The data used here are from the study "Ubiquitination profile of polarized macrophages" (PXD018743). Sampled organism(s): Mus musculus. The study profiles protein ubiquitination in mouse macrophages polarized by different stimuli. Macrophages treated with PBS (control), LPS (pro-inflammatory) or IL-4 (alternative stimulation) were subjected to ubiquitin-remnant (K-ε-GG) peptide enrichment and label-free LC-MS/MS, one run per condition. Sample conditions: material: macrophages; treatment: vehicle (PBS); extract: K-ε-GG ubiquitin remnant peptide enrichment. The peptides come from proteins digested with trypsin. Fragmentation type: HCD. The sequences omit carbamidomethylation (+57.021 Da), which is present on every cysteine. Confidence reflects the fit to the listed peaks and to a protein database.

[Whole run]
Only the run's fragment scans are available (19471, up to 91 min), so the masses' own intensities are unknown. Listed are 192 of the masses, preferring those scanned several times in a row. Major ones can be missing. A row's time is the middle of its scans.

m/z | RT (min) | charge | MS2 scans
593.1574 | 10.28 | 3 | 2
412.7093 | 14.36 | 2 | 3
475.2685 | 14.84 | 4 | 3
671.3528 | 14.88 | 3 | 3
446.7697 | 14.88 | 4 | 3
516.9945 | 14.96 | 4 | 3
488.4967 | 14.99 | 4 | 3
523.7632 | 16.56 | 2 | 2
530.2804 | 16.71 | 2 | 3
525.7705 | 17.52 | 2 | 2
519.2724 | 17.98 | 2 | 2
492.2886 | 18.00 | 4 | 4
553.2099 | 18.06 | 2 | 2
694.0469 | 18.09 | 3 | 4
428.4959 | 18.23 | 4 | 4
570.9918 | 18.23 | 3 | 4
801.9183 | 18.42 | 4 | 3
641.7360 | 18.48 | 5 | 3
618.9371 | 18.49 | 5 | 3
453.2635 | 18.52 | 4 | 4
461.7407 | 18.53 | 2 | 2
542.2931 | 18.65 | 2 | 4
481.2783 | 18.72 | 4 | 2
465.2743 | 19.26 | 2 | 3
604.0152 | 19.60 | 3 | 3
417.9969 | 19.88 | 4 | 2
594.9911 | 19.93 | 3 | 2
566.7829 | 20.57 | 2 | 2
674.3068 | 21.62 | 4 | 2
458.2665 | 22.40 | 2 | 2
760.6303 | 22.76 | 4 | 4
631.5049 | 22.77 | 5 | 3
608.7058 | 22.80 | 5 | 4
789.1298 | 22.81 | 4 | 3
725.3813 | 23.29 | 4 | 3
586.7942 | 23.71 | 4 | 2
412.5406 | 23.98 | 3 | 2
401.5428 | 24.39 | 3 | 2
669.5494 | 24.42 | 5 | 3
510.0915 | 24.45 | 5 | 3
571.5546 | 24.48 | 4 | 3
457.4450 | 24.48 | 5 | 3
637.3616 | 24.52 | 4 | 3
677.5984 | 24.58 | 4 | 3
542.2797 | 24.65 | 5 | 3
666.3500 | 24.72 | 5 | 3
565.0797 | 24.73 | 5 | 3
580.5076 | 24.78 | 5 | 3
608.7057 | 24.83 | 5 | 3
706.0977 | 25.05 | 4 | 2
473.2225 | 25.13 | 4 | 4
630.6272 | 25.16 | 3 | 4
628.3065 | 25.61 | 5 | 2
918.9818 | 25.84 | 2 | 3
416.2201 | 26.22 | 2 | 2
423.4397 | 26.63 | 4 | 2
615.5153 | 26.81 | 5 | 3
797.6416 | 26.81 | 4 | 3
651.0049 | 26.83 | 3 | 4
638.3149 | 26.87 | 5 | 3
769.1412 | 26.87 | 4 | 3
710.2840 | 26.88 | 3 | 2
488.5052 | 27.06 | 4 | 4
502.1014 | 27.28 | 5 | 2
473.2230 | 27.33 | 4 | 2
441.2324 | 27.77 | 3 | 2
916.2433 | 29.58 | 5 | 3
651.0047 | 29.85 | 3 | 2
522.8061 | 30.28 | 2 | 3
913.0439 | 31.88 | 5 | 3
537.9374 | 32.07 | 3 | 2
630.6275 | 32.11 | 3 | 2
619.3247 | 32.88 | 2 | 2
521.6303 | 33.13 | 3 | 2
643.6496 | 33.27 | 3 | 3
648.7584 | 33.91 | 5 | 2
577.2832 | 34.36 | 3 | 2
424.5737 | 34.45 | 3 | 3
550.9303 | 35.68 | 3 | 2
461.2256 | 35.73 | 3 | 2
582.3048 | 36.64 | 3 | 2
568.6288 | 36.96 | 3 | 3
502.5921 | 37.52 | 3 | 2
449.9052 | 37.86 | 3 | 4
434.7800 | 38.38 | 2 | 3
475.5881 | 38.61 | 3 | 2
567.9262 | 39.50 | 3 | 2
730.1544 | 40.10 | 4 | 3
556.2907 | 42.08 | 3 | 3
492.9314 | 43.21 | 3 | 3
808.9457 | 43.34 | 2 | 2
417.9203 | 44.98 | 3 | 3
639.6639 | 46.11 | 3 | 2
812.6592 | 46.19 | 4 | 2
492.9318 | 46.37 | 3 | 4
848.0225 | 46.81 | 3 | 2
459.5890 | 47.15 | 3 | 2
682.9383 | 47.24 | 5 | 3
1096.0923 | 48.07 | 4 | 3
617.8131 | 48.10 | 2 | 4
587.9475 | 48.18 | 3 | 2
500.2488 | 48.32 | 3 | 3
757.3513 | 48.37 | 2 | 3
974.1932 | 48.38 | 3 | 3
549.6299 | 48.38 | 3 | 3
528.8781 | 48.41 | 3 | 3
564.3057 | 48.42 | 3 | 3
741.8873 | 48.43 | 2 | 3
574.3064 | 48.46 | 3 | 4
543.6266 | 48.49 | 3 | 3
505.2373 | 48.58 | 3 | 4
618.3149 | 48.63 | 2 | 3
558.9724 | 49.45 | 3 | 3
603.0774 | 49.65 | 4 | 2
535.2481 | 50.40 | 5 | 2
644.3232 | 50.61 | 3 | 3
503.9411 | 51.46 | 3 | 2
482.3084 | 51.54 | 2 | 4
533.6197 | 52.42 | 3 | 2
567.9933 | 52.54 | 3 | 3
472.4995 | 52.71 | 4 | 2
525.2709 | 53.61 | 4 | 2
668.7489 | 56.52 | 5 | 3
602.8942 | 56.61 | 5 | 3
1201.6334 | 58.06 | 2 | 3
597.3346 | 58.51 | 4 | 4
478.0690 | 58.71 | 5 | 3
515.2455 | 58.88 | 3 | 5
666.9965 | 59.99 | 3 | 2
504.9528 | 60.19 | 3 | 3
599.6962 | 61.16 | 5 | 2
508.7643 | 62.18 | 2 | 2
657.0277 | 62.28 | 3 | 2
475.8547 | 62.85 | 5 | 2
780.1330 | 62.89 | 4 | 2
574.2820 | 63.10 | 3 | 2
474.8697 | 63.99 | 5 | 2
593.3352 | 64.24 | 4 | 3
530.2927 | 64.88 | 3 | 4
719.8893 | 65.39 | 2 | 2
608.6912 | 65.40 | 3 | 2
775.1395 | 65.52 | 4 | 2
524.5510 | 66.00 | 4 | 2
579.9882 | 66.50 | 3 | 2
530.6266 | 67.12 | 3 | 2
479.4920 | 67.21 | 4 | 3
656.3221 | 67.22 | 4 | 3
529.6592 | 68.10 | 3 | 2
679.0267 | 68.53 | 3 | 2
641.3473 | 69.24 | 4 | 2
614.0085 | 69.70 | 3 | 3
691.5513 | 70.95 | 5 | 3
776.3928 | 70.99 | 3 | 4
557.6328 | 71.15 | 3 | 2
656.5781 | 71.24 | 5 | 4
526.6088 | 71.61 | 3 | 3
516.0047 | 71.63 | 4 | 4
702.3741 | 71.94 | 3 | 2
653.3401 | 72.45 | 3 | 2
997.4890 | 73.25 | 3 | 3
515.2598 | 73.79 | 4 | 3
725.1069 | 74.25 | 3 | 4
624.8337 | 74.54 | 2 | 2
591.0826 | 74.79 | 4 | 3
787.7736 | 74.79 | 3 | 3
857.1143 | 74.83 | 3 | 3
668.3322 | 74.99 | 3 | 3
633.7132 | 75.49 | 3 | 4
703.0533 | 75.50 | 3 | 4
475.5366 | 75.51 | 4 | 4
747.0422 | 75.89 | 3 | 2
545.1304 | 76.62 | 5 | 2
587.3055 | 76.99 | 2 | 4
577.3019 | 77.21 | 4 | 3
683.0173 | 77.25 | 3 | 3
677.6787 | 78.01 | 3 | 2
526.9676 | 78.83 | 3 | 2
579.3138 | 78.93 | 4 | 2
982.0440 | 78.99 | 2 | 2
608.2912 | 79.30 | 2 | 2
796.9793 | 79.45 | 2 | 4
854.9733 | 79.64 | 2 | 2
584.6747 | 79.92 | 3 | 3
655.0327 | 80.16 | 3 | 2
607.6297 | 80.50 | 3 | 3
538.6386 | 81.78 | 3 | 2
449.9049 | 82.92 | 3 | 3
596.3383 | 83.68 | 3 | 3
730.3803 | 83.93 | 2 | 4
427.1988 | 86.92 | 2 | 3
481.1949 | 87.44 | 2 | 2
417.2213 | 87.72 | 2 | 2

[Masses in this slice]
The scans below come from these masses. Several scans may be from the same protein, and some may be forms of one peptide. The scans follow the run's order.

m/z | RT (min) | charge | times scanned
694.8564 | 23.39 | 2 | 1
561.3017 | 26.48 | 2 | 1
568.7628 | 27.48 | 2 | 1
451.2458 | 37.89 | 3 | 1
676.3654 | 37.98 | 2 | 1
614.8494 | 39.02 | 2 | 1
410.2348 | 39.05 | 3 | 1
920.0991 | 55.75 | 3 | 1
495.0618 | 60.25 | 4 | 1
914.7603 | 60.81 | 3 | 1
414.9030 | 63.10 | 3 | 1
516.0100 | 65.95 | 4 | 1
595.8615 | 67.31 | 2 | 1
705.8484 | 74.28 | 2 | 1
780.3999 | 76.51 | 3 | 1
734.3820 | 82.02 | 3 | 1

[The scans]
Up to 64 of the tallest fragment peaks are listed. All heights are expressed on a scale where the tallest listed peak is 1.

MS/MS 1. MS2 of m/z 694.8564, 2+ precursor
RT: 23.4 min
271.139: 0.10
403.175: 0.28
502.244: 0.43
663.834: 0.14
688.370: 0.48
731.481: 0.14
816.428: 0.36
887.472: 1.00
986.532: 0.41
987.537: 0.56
Match: CK(gg)VAQGTANGIR
Posterior probability: 0.90
Source protein: Interleukin-1 receptor-associated kinase 4 (Irak4, Q8R4K2)
Explained peaks: 403.18 b2, 502.24 b3, 688.37 y7, 816.43 y8, 887.47 y9, 986.53 y10

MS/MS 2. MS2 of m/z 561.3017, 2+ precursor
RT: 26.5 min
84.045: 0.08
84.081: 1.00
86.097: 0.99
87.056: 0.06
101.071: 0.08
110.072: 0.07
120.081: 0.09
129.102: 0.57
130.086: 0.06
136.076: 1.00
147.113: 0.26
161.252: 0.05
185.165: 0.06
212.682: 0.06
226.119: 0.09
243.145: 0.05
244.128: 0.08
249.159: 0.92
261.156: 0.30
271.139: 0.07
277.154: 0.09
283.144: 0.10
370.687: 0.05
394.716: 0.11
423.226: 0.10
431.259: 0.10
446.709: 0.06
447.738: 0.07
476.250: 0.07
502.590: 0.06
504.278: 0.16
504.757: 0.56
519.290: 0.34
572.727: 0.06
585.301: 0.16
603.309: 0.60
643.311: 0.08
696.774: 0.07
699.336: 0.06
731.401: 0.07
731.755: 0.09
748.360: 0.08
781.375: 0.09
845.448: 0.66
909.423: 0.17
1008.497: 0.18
Match: LYK(gg)GDGLNK
Posterior probability: 0.99
Source protein: Cytohesin-4 (Cyth4, Q80YW0)
Explained peaks: 84.08 Imm-K-NH3, 86.10 Imm-L/I, 87.06 Imm-N, 129.10 y1-H2O, 130.09 y1-NH3, 136.08 Imm-Y, 147.11 y1, 243.15 y2-H2O, 244.13 y2-NH3, 249.16 a2, 261.16 y2, 277.15 b2, 423.23 y7(2+), 431.26 y4, 504.76 y8(2+), 519.29 b3, 585.30 y6-H2O, 603.31 y6, 748.36 b6, 845.45 y7, 1008.50 y8

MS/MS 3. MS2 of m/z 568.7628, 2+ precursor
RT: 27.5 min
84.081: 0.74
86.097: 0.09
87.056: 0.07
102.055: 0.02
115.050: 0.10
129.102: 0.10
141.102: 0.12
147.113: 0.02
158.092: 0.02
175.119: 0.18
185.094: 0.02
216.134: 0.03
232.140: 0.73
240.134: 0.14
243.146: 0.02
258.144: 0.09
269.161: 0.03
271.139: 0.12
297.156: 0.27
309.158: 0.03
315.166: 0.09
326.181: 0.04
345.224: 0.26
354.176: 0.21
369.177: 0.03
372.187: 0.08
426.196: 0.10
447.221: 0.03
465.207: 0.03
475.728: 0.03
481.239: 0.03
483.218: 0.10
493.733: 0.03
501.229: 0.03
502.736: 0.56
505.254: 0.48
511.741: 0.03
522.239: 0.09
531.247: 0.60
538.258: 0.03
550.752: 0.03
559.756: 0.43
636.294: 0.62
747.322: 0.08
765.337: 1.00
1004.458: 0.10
Match: EK(gg)EMCIGR
Posterior probability: 0.99
Source protein: Cytohesin-4 (Cyth4, Q80YW0)
Explained peaks: 86.10 Imm-L/I, 102.06 a1, 158.09 y1-NH3, 175.12 y1, 232.14 y2, 345.22 y3, 354.18 b2-H2O, 372.19 b2, 483.22 b3-H2O, 501.23 b3, 505.25 y4, 559.76 parent-H2O(2+), 636.29 y5, 747.32 y6-H2O, 765.34 y6

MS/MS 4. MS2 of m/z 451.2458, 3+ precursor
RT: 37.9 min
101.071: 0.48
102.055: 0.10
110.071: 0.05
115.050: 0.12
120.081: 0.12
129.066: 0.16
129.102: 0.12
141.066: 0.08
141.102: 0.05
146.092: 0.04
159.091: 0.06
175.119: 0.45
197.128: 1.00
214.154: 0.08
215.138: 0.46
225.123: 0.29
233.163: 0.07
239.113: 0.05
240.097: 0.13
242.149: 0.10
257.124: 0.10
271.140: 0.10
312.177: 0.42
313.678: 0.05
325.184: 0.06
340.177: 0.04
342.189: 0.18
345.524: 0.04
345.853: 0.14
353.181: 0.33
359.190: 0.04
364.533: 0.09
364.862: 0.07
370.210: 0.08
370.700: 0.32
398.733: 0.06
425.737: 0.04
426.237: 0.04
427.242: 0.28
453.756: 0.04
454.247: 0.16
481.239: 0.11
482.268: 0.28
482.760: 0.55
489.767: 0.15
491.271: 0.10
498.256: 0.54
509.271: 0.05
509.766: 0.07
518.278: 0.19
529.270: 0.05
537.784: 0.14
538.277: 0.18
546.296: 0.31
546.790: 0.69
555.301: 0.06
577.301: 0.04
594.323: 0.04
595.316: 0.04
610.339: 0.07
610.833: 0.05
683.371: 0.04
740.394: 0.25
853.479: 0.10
Match: ELQQIK(gg)WHR
Posterior probability: 0.99
Source protein: Cytohesin-4 (Cyth4, Q80YW0)
Explained peaks: 101.07 Imm-Q, 102.06 a1, 110.07 Imm-H, 159.09 Imm-W, 175.12 y1, 214.15 internal LQ-CO, 215.14 a2, 225.12 b2-H2O, 242.15 internal LQ, 257.12 internal QQ, 312.18 y2, 353.18 b3-H2O, 370.21 internal LQQ, 370.70 y4(2+), 427.24 y5(2+), 481.24 b4-H2O, 482.76 y6-NH3(2+), 491.27 y6(2+), 498.26 y3, 546.79 y7-NH3(2+), 555.30 y7(2+), 594.32 b5-H2O, 740.39 y4, 853.48 y5

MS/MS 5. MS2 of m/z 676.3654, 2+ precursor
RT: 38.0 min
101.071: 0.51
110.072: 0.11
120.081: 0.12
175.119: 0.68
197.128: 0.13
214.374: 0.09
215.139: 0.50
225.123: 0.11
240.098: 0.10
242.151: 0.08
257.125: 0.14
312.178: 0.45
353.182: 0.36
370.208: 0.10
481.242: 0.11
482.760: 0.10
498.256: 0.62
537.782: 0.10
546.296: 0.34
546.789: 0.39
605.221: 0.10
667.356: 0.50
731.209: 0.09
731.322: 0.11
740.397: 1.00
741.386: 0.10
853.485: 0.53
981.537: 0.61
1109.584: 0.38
Same neutral mass as scan 4, in a different charge state and at about the same time. Recurring here: that scan's y1, y2, y3, y4 and y5.
Match: ELQQIK(gg)WHR
Posterior probability: 0.99
Source protein: Cytohesin-4 (Cyth4, Q80YW0)
Explained peaks: 101.07 Imm-Q, 110.07 Imm-H, 175.12 y1, 215.14 a2, 225.12 b2-H2O, 242.15 internal LQ, 257.13 internal QQ, 312.18 y2, 353.18 b3-H2O, 370.21 internal LQQ, 481.24 b4-H2O, 482.76 y6-NH3(2+), 498.26 y3, 546.79 y7-NH3(2+), 667.36 parent-H2O(2+), 740.40 y4, 853.49 y5, 981.54 y6

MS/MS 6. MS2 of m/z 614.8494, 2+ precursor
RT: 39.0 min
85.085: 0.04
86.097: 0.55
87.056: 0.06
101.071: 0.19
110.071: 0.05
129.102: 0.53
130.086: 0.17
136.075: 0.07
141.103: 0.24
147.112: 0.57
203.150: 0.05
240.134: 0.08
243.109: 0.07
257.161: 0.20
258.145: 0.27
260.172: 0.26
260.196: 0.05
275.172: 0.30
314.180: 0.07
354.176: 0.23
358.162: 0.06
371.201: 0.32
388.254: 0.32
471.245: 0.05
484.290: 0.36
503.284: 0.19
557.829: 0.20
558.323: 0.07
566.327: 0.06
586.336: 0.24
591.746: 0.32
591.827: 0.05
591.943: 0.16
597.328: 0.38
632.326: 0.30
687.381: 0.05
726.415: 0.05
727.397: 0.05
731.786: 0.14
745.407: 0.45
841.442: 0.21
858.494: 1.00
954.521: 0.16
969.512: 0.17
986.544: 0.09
Match: K(gg)QLLEDIQK
Posterior probability: 0.99
Source protein: Cytohesin-4 (Cyth4, Q80YW0)
Explained peaks: 86.10 Imm-L/I, 101.07 Imm-Q, 129.10 y1-H2O, 130.09 y1-NH3, 147.11 y1, 257.16 y2-H2O, 258.15 y2-NH3, 275.17 y2, 354.18 b2-NH3, 358.16 internal LED, 371.20 b2, 388.25 y3, 471.25 internal LLED, 484.29 b3, 503.28 y4, 632.33 y5, 726.42 b5, 727.40 y6-H2O, 745.41 y6, 841.44 b6, 858.49 y7, 954.52 b7, 969.51 y8-NH3, 986.54 y8

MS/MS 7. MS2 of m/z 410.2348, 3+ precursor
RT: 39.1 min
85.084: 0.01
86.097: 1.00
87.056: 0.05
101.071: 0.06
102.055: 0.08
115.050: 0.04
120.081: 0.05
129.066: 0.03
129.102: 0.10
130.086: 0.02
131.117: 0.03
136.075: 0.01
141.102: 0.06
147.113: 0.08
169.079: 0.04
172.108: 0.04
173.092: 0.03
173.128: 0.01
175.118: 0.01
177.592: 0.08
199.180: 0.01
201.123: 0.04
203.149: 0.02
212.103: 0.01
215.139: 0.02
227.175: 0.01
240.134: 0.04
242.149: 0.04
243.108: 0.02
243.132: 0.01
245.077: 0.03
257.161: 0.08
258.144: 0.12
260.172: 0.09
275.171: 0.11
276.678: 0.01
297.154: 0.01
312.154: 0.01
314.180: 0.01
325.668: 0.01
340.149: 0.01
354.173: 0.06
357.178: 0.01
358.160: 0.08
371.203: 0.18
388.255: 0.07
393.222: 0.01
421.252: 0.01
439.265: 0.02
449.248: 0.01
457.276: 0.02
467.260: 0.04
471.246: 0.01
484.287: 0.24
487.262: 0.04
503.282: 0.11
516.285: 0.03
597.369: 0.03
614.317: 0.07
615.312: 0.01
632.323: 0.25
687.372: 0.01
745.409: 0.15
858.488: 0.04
Same neutral mass as scan 6, in a different charge state and at about the same time. The peaks in common include that scan's b3, y1, y2, y3, y4, y5, y6 and y7.
Match: K(gg)QLLEDIQK
Posterior probability: 0.99
Source protein: Cytohesin-4 (Cyth4, Q80YW0)
Explained peaks: 86.10 Imm-L/I, 101.07 Imm-Q, 102.06 Imm-E, 129.10 y1-H2O, 130.09 y1-NH3, 147.11 y1, 177.59 b2-NH3(2+), 199.18 internal LL-CO, 215.14 internal LE-CO, 227.18 internal LL, 242.15 internal QL, 243.13 internal LE, 245.08 internal ED, 257.16 y2-H2O, 258.14 y2-NH3, 275.17 y2, 340.15 internal LED-H2O, 354.17 b2-NH3, 357.18 internal DIQ, 358.16 internal LED, 371.20 b2, 388.26 y3, 467.26 b3-NH3, 471.25 internal LLED, 484.29 b3, 503.28 y4, 597.37 b4, 614.32 y5-H2O, 632.32 y5, 745.41 y6, 858.49 y7

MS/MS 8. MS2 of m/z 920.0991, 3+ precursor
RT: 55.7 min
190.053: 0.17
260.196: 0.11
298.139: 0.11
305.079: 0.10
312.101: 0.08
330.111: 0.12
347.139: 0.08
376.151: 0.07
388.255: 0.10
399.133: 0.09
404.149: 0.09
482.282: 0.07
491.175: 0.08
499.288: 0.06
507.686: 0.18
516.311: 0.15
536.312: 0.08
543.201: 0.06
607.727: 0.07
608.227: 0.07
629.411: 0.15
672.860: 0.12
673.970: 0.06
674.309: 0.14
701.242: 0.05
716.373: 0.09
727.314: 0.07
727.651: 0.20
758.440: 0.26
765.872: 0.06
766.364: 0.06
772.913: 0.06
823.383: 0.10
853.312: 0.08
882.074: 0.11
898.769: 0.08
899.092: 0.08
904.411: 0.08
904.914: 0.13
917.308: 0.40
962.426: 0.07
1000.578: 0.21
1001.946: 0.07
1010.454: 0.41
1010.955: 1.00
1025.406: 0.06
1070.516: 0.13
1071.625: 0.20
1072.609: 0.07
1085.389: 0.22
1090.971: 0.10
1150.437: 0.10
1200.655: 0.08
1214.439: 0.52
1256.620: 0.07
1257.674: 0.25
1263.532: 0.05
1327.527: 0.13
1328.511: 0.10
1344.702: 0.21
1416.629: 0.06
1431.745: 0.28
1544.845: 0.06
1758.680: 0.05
Match: (ac)-M(ox)DVCHTDPAELSSGEAK(gg)ELQQIK
Posterior probability: 0.90
Source protein: Cytohesin-4 (Cyth4, Q80YW0)
Explained peaks: 190.05 b1, 260.20 y2, 298.14 internal PAE, 305.08 b2, 376.15 a3, 388.26 y3, 404.15 b3, 499.29 y4-NH3, 507.69 b8(2+), 516.31 y4, 536.31 y8(2+), 543.20 b9(2+), 607.73 b10(2+), 608.23 b10(2+)+i, 672.86 y11(2+), 701.24 b5, 716.37 y12(2+), 758.44 y6, 772.91 y13(2+), 853.31 b7-CH4SO, 917.31 b7, 1000.58 y7, 1071.63 y8, 1085.39 b9, 1200.66 y9, 1214.44 b10, 1257.67 y10, 1263.53 b11-CH4SO, 1327.53 b11, 1344.70 y11, 1431.75 y12, 1544.85 y13, 1758.68 b16

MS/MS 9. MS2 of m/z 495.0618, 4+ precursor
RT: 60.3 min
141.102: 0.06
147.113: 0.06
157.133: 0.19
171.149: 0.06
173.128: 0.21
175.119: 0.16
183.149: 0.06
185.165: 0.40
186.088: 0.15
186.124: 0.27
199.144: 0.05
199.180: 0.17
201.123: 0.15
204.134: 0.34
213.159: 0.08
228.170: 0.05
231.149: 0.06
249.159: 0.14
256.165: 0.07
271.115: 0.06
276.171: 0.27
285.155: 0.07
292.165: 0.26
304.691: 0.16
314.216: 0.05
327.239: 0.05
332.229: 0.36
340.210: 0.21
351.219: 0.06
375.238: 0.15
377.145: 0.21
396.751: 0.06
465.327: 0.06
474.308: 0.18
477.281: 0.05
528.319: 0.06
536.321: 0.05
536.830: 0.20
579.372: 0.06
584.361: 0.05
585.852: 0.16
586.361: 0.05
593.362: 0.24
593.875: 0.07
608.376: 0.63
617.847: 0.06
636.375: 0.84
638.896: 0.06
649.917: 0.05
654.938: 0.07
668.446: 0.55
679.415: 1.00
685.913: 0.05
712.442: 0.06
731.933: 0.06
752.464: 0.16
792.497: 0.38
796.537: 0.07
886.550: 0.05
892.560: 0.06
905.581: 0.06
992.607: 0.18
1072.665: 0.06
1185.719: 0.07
Match: FKVVKVANVSLLALYKGK
Posterior probability: 0.99
Source protein: Small ribosomal subunit protein uS12 (Rps23, P62267)
Explained peaks: 147.11 y1, 171.15 internal VV-CO, 173.13 internal SL-CO, 186.09 internal AN, 186.12 y2-H2O, 199.14 internal VV, 201.12 internal SL, 204.13 y2, 228.17 internal KV, 276.17 b2, 285.16 internal VAN, 292.17 internal YK, 304.69 y5(2+), 314.22 y3-H2O, 327.24 internal KVV, 332.23 y3, 340.21 y6(2+), 375.24 b3, 396.75 y7(2+), 474.31 b4, 477.28 y4-H2O, 528.32 b10-NH3(2+), 536.83 b10(2+), 584.36 b11-H2O(2+), 608.38 y5, 649.92 b12(2+), 679.42 y6, 752.46 y14(2+), 792.50 y7, 886.55 b8, 905.58 y8, 992.61 y9

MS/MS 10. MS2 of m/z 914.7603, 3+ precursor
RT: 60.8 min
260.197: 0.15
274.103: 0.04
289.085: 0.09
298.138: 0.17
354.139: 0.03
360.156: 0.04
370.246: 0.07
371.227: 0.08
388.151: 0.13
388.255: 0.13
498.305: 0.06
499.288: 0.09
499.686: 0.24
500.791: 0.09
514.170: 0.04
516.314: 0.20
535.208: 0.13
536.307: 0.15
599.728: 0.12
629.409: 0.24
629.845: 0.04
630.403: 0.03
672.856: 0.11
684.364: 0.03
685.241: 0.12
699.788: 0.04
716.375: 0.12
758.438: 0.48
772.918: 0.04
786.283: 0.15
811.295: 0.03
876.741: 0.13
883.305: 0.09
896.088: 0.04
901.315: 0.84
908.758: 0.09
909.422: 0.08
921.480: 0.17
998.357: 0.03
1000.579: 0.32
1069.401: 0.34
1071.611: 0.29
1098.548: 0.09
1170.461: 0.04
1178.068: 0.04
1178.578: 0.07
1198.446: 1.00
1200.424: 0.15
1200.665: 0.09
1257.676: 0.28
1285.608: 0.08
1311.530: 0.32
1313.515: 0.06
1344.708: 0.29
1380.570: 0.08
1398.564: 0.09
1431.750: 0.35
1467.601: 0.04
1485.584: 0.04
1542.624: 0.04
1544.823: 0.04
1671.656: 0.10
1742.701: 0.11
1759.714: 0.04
Compared with scan 8, this peptide measures about 16.02 Da lighter. Recurring here: scan 8's y9, y10, y11, y11(2+), y12, y12(2+), y13 and y13(2+). Shifted by that mass, divided by the ion's charge: that scan's b5 to 685.24, b8(2+) to 499.69, b10 to 1198.45, b10(2+) to 599.73, b11 to 1311.53.
Match: (ac)-MDVCHTDPAELSSGEAK(gg)ELQQIK
Posterior probability: 0.99
Source protein: Cytohesin-4 (Cyth4, Q80YW0)
Explained peaks: 260.20 y2, 274.10 internal SGE, 289.09 b2, 298.14 internal PAE, 354.14 internal HTD, 360.16 a3, 370.25 y3-H2O, 371.23 y3-NH3, 388.15 b3, 388.26 y3, 498.31 y4-H2O, 499.29 y4-NH3, 499.69 b8(2+), 500.79 y7(2+), 514.17 internal CHTD, 516.31 y4, 535.21 b9(2+), 536.31 y8(2+), 599.73 b10(2+), 672.86 y11(2+), 685.24 b5, 699.79 b12(2+), 716.38 y12(2+), 758.44 y6, 772.92 y13(2+), 786.28 b6, 883.31 b7-H2O, 901.32 b7, 908.76 parent-H2O(3+), 921.48 y16(2+), 998.36 b8, 1000.58 y7, 1069.40 b9, 1071.61 y8, 1178.07 y20(2+), 1178.58 y20(2+)+i, 1198.45 b10, 1200.67 y9, 1257.68 y10, 1311.53 b11, 1344.71 y11, 1380.57 b12-H2O, 1398.56 b12, 1431.75 y12, 1467.60 b13-H2O, 1485.58 b13, 1542.62 b14, 1544.82 y13, 1671.66 b15, 1742.70 b16

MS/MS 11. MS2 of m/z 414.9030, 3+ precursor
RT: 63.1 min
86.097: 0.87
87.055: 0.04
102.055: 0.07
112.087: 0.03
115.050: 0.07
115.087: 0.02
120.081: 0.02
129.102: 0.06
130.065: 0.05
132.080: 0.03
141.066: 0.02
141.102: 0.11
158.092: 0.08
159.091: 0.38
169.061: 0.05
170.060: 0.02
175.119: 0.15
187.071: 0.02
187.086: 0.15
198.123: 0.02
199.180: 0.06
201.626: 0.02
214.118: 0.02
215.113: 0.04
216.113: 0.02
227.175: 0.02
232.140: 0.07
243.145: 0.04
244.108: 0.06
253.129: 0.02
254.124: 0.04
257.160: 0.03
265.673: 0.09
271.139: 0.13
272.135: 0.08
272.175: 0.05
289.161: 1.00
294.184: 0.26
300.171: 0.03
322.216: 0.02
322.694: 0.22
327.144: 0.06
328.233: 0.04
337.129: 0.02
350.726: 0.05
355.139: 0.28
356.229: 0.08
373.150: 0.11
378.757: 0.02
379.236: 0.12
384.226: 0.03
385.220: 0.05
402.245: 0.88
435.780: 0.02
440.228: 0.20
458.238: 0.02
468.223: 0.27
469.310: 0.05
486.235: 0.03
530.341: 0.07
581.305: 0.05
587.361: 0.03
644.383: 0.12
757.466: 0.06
Match: EGWLLK(gg)LGGR
Posterior probability: 0.99
Source protein: Cytohesin-4 (Cyth4, Q80YW0) (or a close relative)
Explained peaks: 86.10 Imm-L/I, 87.06 internal GG-CO, 102.06 a1, 112.09 Imm-R-NH3, 115.05 internal GG, 158.09 y1-NH3, 159.09 Imm-W, 169.06 b2-H2O, 175.12 y1, 187.07 b2, 199.18 internal LL-CO, 201.63 y4(2+), 215.11 y2-NH3, 216.11 internal GW-CO, 227.18 internal LL, 232.14 y2, 244.11 internal GW, 272.14 y3-NH3, 272.18 internal WL-CO, 289.16 y3, 300.17 internal WL, 322.69 y5(2+), 328.23 internal LK(gg)-CO, 355.14 b3-H2O, 356.23 internal LK(gg), 373.15 b3, 379.24 y6(2+), 385.22 y4-NH3, 402.25 y4, 435.78 y7(2+), 458.24 a4, 468.22 b4-H2O, 469.31 internal LLK(gg), 486.24 b4, 581.31 b5-H2O, 644.38 y5, 757.47 y6

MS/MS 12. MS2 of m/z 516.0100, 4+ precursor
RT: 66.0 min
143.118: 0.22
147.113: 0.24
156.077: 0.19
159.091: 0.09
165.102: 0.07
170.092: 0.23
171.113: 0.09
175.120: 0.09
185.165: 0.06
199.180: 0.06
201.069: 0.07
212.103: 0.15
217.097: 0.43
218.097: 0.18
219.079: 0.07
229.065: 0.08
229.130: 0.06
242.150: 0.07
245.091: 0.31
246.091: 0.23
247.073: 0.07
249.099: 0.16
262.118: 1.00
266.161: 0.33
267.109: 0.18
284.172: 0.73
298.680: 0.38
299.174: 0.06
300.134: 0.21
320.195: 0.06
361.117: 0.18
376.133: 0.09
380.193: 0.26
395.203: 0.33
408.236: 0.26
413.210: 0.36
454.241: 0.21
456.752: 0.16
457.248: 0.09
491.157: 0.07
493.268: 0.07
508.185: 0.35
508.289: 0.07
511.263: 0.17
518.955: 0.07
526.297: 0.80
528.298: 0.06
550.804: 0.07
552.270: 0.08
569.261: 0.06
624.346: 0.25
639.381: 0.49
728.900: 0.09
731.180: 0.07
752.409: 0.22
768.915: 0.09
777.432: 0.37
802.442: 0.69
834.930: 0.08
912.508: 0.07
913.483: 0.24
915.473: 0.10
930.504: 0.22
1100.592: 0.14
Match: FNMDPNK(gg)GIQYLIEHK
Posterior probability: 0.99
Source protein: Cytohesin-4 (Cyth4, Q80YW0)
Explained peaks: 143.12 internal GI-CO, 147.11 y1, 171.11 internal GI, 212.10 internal PN, 218.10 internal NM-CO, 219.08 internal MD-CO, 242.15 internal IQ, 245.09 b2-NH3, 246.09 internal NM, 247.07 internal MD, 249.10 internal EH-H2O, 262.12 b2, 266.16 y2-H2O, 267.11 internal EH, 284.17 y2, 320.20 y5(2+), 361.12 internal NMD, 376.13 b3-NH3, 380.19 internal IEH, 395.20 y3-H2O, 413.21 y3, 454.24 internal PNK(gg), 456.75 y7-H2O(2+), 491.16 b4-NH3, 508.19 b4, 508.29 y4-H2O, 511.26 internal PNK(gg)G, 526.30 y4, 550.80 y9(2+), 624.35 internal PNK(gg)GI, 639.38 y5, 728.90 y11(2+), 752.41 internal PNK(gg)GIQ, 768.92 y12-NH3(2+), 777.43 y12(2+), 802.44 y6, 834.93 y13(2+), 913.48 y7-NH3, 930.50 y7

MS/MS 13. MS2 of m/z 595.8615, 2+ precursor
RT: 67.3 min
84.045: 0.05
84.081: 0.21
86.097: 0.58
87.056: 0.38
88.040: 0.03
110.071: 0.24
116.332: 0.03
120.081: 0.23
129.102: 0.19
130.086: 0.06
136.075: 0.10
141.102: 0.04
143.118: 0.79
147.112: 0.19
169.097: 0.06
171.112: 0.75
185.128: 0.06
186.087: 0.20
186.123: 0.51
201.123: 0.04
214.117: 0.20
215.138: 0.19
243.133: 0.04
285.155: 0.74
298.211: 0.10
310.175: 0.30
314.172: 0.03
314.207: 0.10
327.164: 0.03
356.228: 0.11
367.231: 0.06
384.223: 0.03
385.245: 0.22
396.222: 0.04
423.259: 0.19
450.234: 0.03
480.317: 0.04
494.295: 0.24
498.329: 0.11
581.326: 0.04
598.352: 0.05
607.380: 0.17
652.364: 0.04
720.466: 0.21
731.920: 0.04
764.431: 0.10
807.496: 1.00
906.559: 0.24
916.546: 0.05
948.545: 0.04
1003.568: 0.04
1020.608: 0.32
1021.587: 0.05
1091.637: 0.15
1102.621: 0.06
Match: VANVSLLALYK
Posterior probability: 0.99
Source protein: Small ribosomal subunit protein uS12 (Rps23, P62267)
Explained peaks: 84.08 Imm-K-NH3, 86.10 Imm-L/I, 87.06 Imm-N, 129.10 y1-H2O, 130.09 y1-NH3, 136.08 Imm-Y, 143.12 a2, 147.11 y1, 171.11 b2, 185.13 internal LA, 186.09 internal AN, 186.12 internal NV-CO, 201.12 internal SL, 214.12 internal NV, 285.16 b3, 298.21 internal LLA, 310.18 y2, 314.21 internal SLL, 356.23 a4, 384.22 b4, 385.25 internal SLLA, 423.26 y3, 494.30 y4, 607.38 y5, 720.47 y6, 807.50 y7, 906.56 y8, 1020.61 y9, 1091.64 y10

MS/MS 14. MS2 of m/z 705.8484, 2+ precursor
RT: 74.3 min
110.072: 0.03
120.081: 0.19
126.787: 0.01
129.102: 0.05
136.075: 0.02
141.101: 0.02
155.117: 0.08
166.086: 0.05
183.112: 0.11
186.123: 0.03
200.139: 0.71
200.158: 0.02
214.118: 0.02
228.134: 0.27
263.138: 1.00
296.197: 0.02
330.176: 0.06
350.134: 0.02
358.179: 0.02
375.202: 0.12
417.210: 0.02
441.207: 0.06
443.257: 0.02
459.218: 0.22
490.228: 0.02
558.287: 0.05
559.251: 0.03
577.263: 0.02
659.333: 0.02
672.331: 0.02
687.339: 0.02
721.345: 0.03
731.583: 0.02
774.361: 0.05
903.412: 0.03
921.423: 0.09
Match: NLFDSIK(gg)SEPF
Posterior probability: 0.99
Source protein: Cytohesin-4 (Cyth4, Q80YW0)
Explained peaks: 120.08 Imm-F, 166.09 y1, 200.14 a2, 228.13 b2, 263.14 y2, 330.18 internal K(gg)S, 350.13 internal FDS, 358.18 b3-NH3, 375.20 b3, 441.21 internal K(gg)SE-H2O, 443.26 internal SIK(gg), 459.22 internal K(gg)SE, 490.23 b4, 558.29 internal DSIK(gg), 559.25 b5-H2O, 577.26 b5, 672.33 b6-H2O, 721.35 y5

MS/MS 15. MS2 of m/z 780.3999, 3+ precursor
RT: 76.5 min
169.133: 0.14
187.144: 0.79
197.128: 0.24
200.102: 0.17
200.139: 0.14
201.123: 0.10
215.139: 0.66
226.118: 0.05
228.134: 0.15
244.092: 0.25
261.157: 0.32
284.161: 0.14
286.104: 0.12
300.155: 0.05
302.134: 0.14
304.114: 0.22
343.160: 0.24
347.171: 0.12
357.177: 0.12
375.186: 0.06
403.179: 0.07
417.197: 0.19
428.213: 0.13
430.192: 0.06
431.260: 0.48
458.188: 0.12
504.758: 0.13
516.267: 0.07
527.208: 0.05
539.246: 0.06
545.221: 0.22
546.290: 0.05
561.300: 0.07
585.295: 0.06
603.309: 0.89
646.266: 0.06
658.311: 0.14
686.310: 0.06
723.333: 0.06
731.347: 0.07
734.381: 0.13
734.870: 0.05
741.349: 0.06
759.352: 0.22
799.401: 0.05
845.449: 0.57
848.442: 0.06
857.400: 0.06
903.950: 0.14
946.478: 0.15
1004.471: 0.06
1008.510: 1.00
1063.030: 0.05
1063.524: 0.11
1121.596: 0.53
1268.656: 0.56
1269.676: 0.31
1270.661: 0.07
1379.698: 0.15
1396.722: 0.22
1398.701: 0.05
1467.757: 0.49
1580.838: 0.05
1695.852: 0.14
Compared with scan 2, this peptide measures about 1217.59 Da heavier. Shared peaks include scan 2's y2, y4, y6, y7, y8 and y8(2+).
Match: LTSDVQDIAQFLYK(gg)GDGLNK
Posterior probability: 0.99
Source protein: Cytohesin-4 (Cyth4, Q80YW0)
Explained peaks: 187.14 a2, 197.13 b2-H2O, 200.10 internal AQ, 200.14 internal VQ-CO, 215.14 b2, 228.13 internal VQ, 244.09 internal QD, 261.16 y2, 284.16 b3-H2O, 286.10 internal TSD-H2O, 300.16 internal DIA, 302.13 internal SDV, 304.11 internal TSD, 343.16 internal DVQ, 347.17 internal AQF, 357.18 internal QDI, 403.18 internal TSDV, 417.20 b4, 428.21 internal QDIA, 430.19 internal SDVQ, 431.26 y4, 458.19 internal DVQD, 504.76 y8(2+), 516.27 b5, 546.29 y5, 561.30 y9(2+), 585.30 y6-H2O, 603.31 y6, 734.38 y12(2+), 741.35 b7-H2O, 759.35 b7, 845.45 y7, 848.44 y14(2+), 903.95 y15-NH3(2+), 1008.51 y8, 1063.03 y18(2+), 1063.52 y18(2+)+i, 1121.60 y9, 1268.66 y10, 1379.70 y11-NH3, 1396.72 y11, 1467.76 y12, 1580.84 y13, 1695.85 y14

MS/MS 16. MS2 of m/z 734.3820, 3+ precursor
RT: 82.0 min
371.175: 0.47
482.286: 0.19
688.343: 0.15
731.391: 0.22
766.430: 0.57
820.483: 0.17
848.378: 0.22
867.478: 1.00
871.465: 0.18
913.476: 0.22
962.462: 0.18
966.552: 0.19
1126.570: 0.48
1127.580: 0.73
Match: CPIFLGCIICVTGLNGIHR at M+1
Posterior probability: 0.90
Source protein: DNA topoisomerase 2-binding protein 1 (Topbp1, Q6ZQF0)
Explained peaks: 371.18 b3, 482.29 y4, 688.34 b6, 766.43 y7, 848.38 b7, 867.48 y8, 966.55 y9, 1126.57 y10, 1127.58 y10+i

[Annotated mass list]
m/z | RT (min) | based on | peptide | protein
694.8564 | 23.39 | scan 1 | CK(gg)VAQGTANGIR | Irak4
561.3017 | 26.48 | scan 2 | LYK(gg)GDGLNK | Cyth4
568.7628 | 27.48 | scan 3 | EK(gg)EMCIGR | Cyth4
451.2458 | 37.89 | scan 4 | ELQQIK(gg)WHR | Cyth4
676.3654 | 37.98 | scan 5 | ELQQIK(gg)WHR | Cyth4
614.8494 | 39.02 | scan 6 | K(gg)QLLEDIQK | Cyth4
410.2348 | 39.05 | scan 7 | K(gg)QLLEDIQK | Cyth4
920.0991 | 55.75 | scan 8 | (ac)-M(ox)DVCHTDPAELSSGEAK(gg)ELQQIK | Cyth4
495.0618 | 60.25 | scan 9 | FKVVKVANVSLLALYKGK | Rps23
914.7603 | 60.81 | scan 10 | (ac)-MDVCHTDPAELSSGEAK(gg)ELQQIK | Cyth4
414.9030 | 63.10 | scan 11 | EGWLLK(gg)LGGR | Cyth4 (or a close relative)
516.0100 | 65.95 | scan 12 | FNMDPNK(gg)GIQYLIEHK | Cyth4
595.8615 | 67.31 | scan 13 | VANVSLLALYK | Rps23
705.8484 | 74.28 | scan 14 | NLFDSIK(gg)SEPF | Cyth4
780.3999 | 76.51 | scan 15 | LTSDVQDIAQFLYK(gg)GDGLNK | Cyth4
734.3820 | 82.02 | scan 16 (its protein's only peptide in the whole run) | CPIFLGCIICVTGLNGIHR at M+1 | Topbp1 (rests on one peptide)

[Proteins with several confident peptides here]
- Scans 2, 3, 4, 5, 6, 7, 8, 10, 11, 12, 14 and 15: 9 peptides of Cytohesin-4 (Cyth4, Q80YW0). These scans cover residues 1-35, 62-69, 72-87, 89-108, 233-243 and 263-272 of its 393 residues. 1 of the peptides could also come from a close relative.
- Scans 9 and 13: 2 peptides of Small ribosomal subunit protein uS12 (Rps23, P62267). These scans cover residues 120-137 of its 143 residues.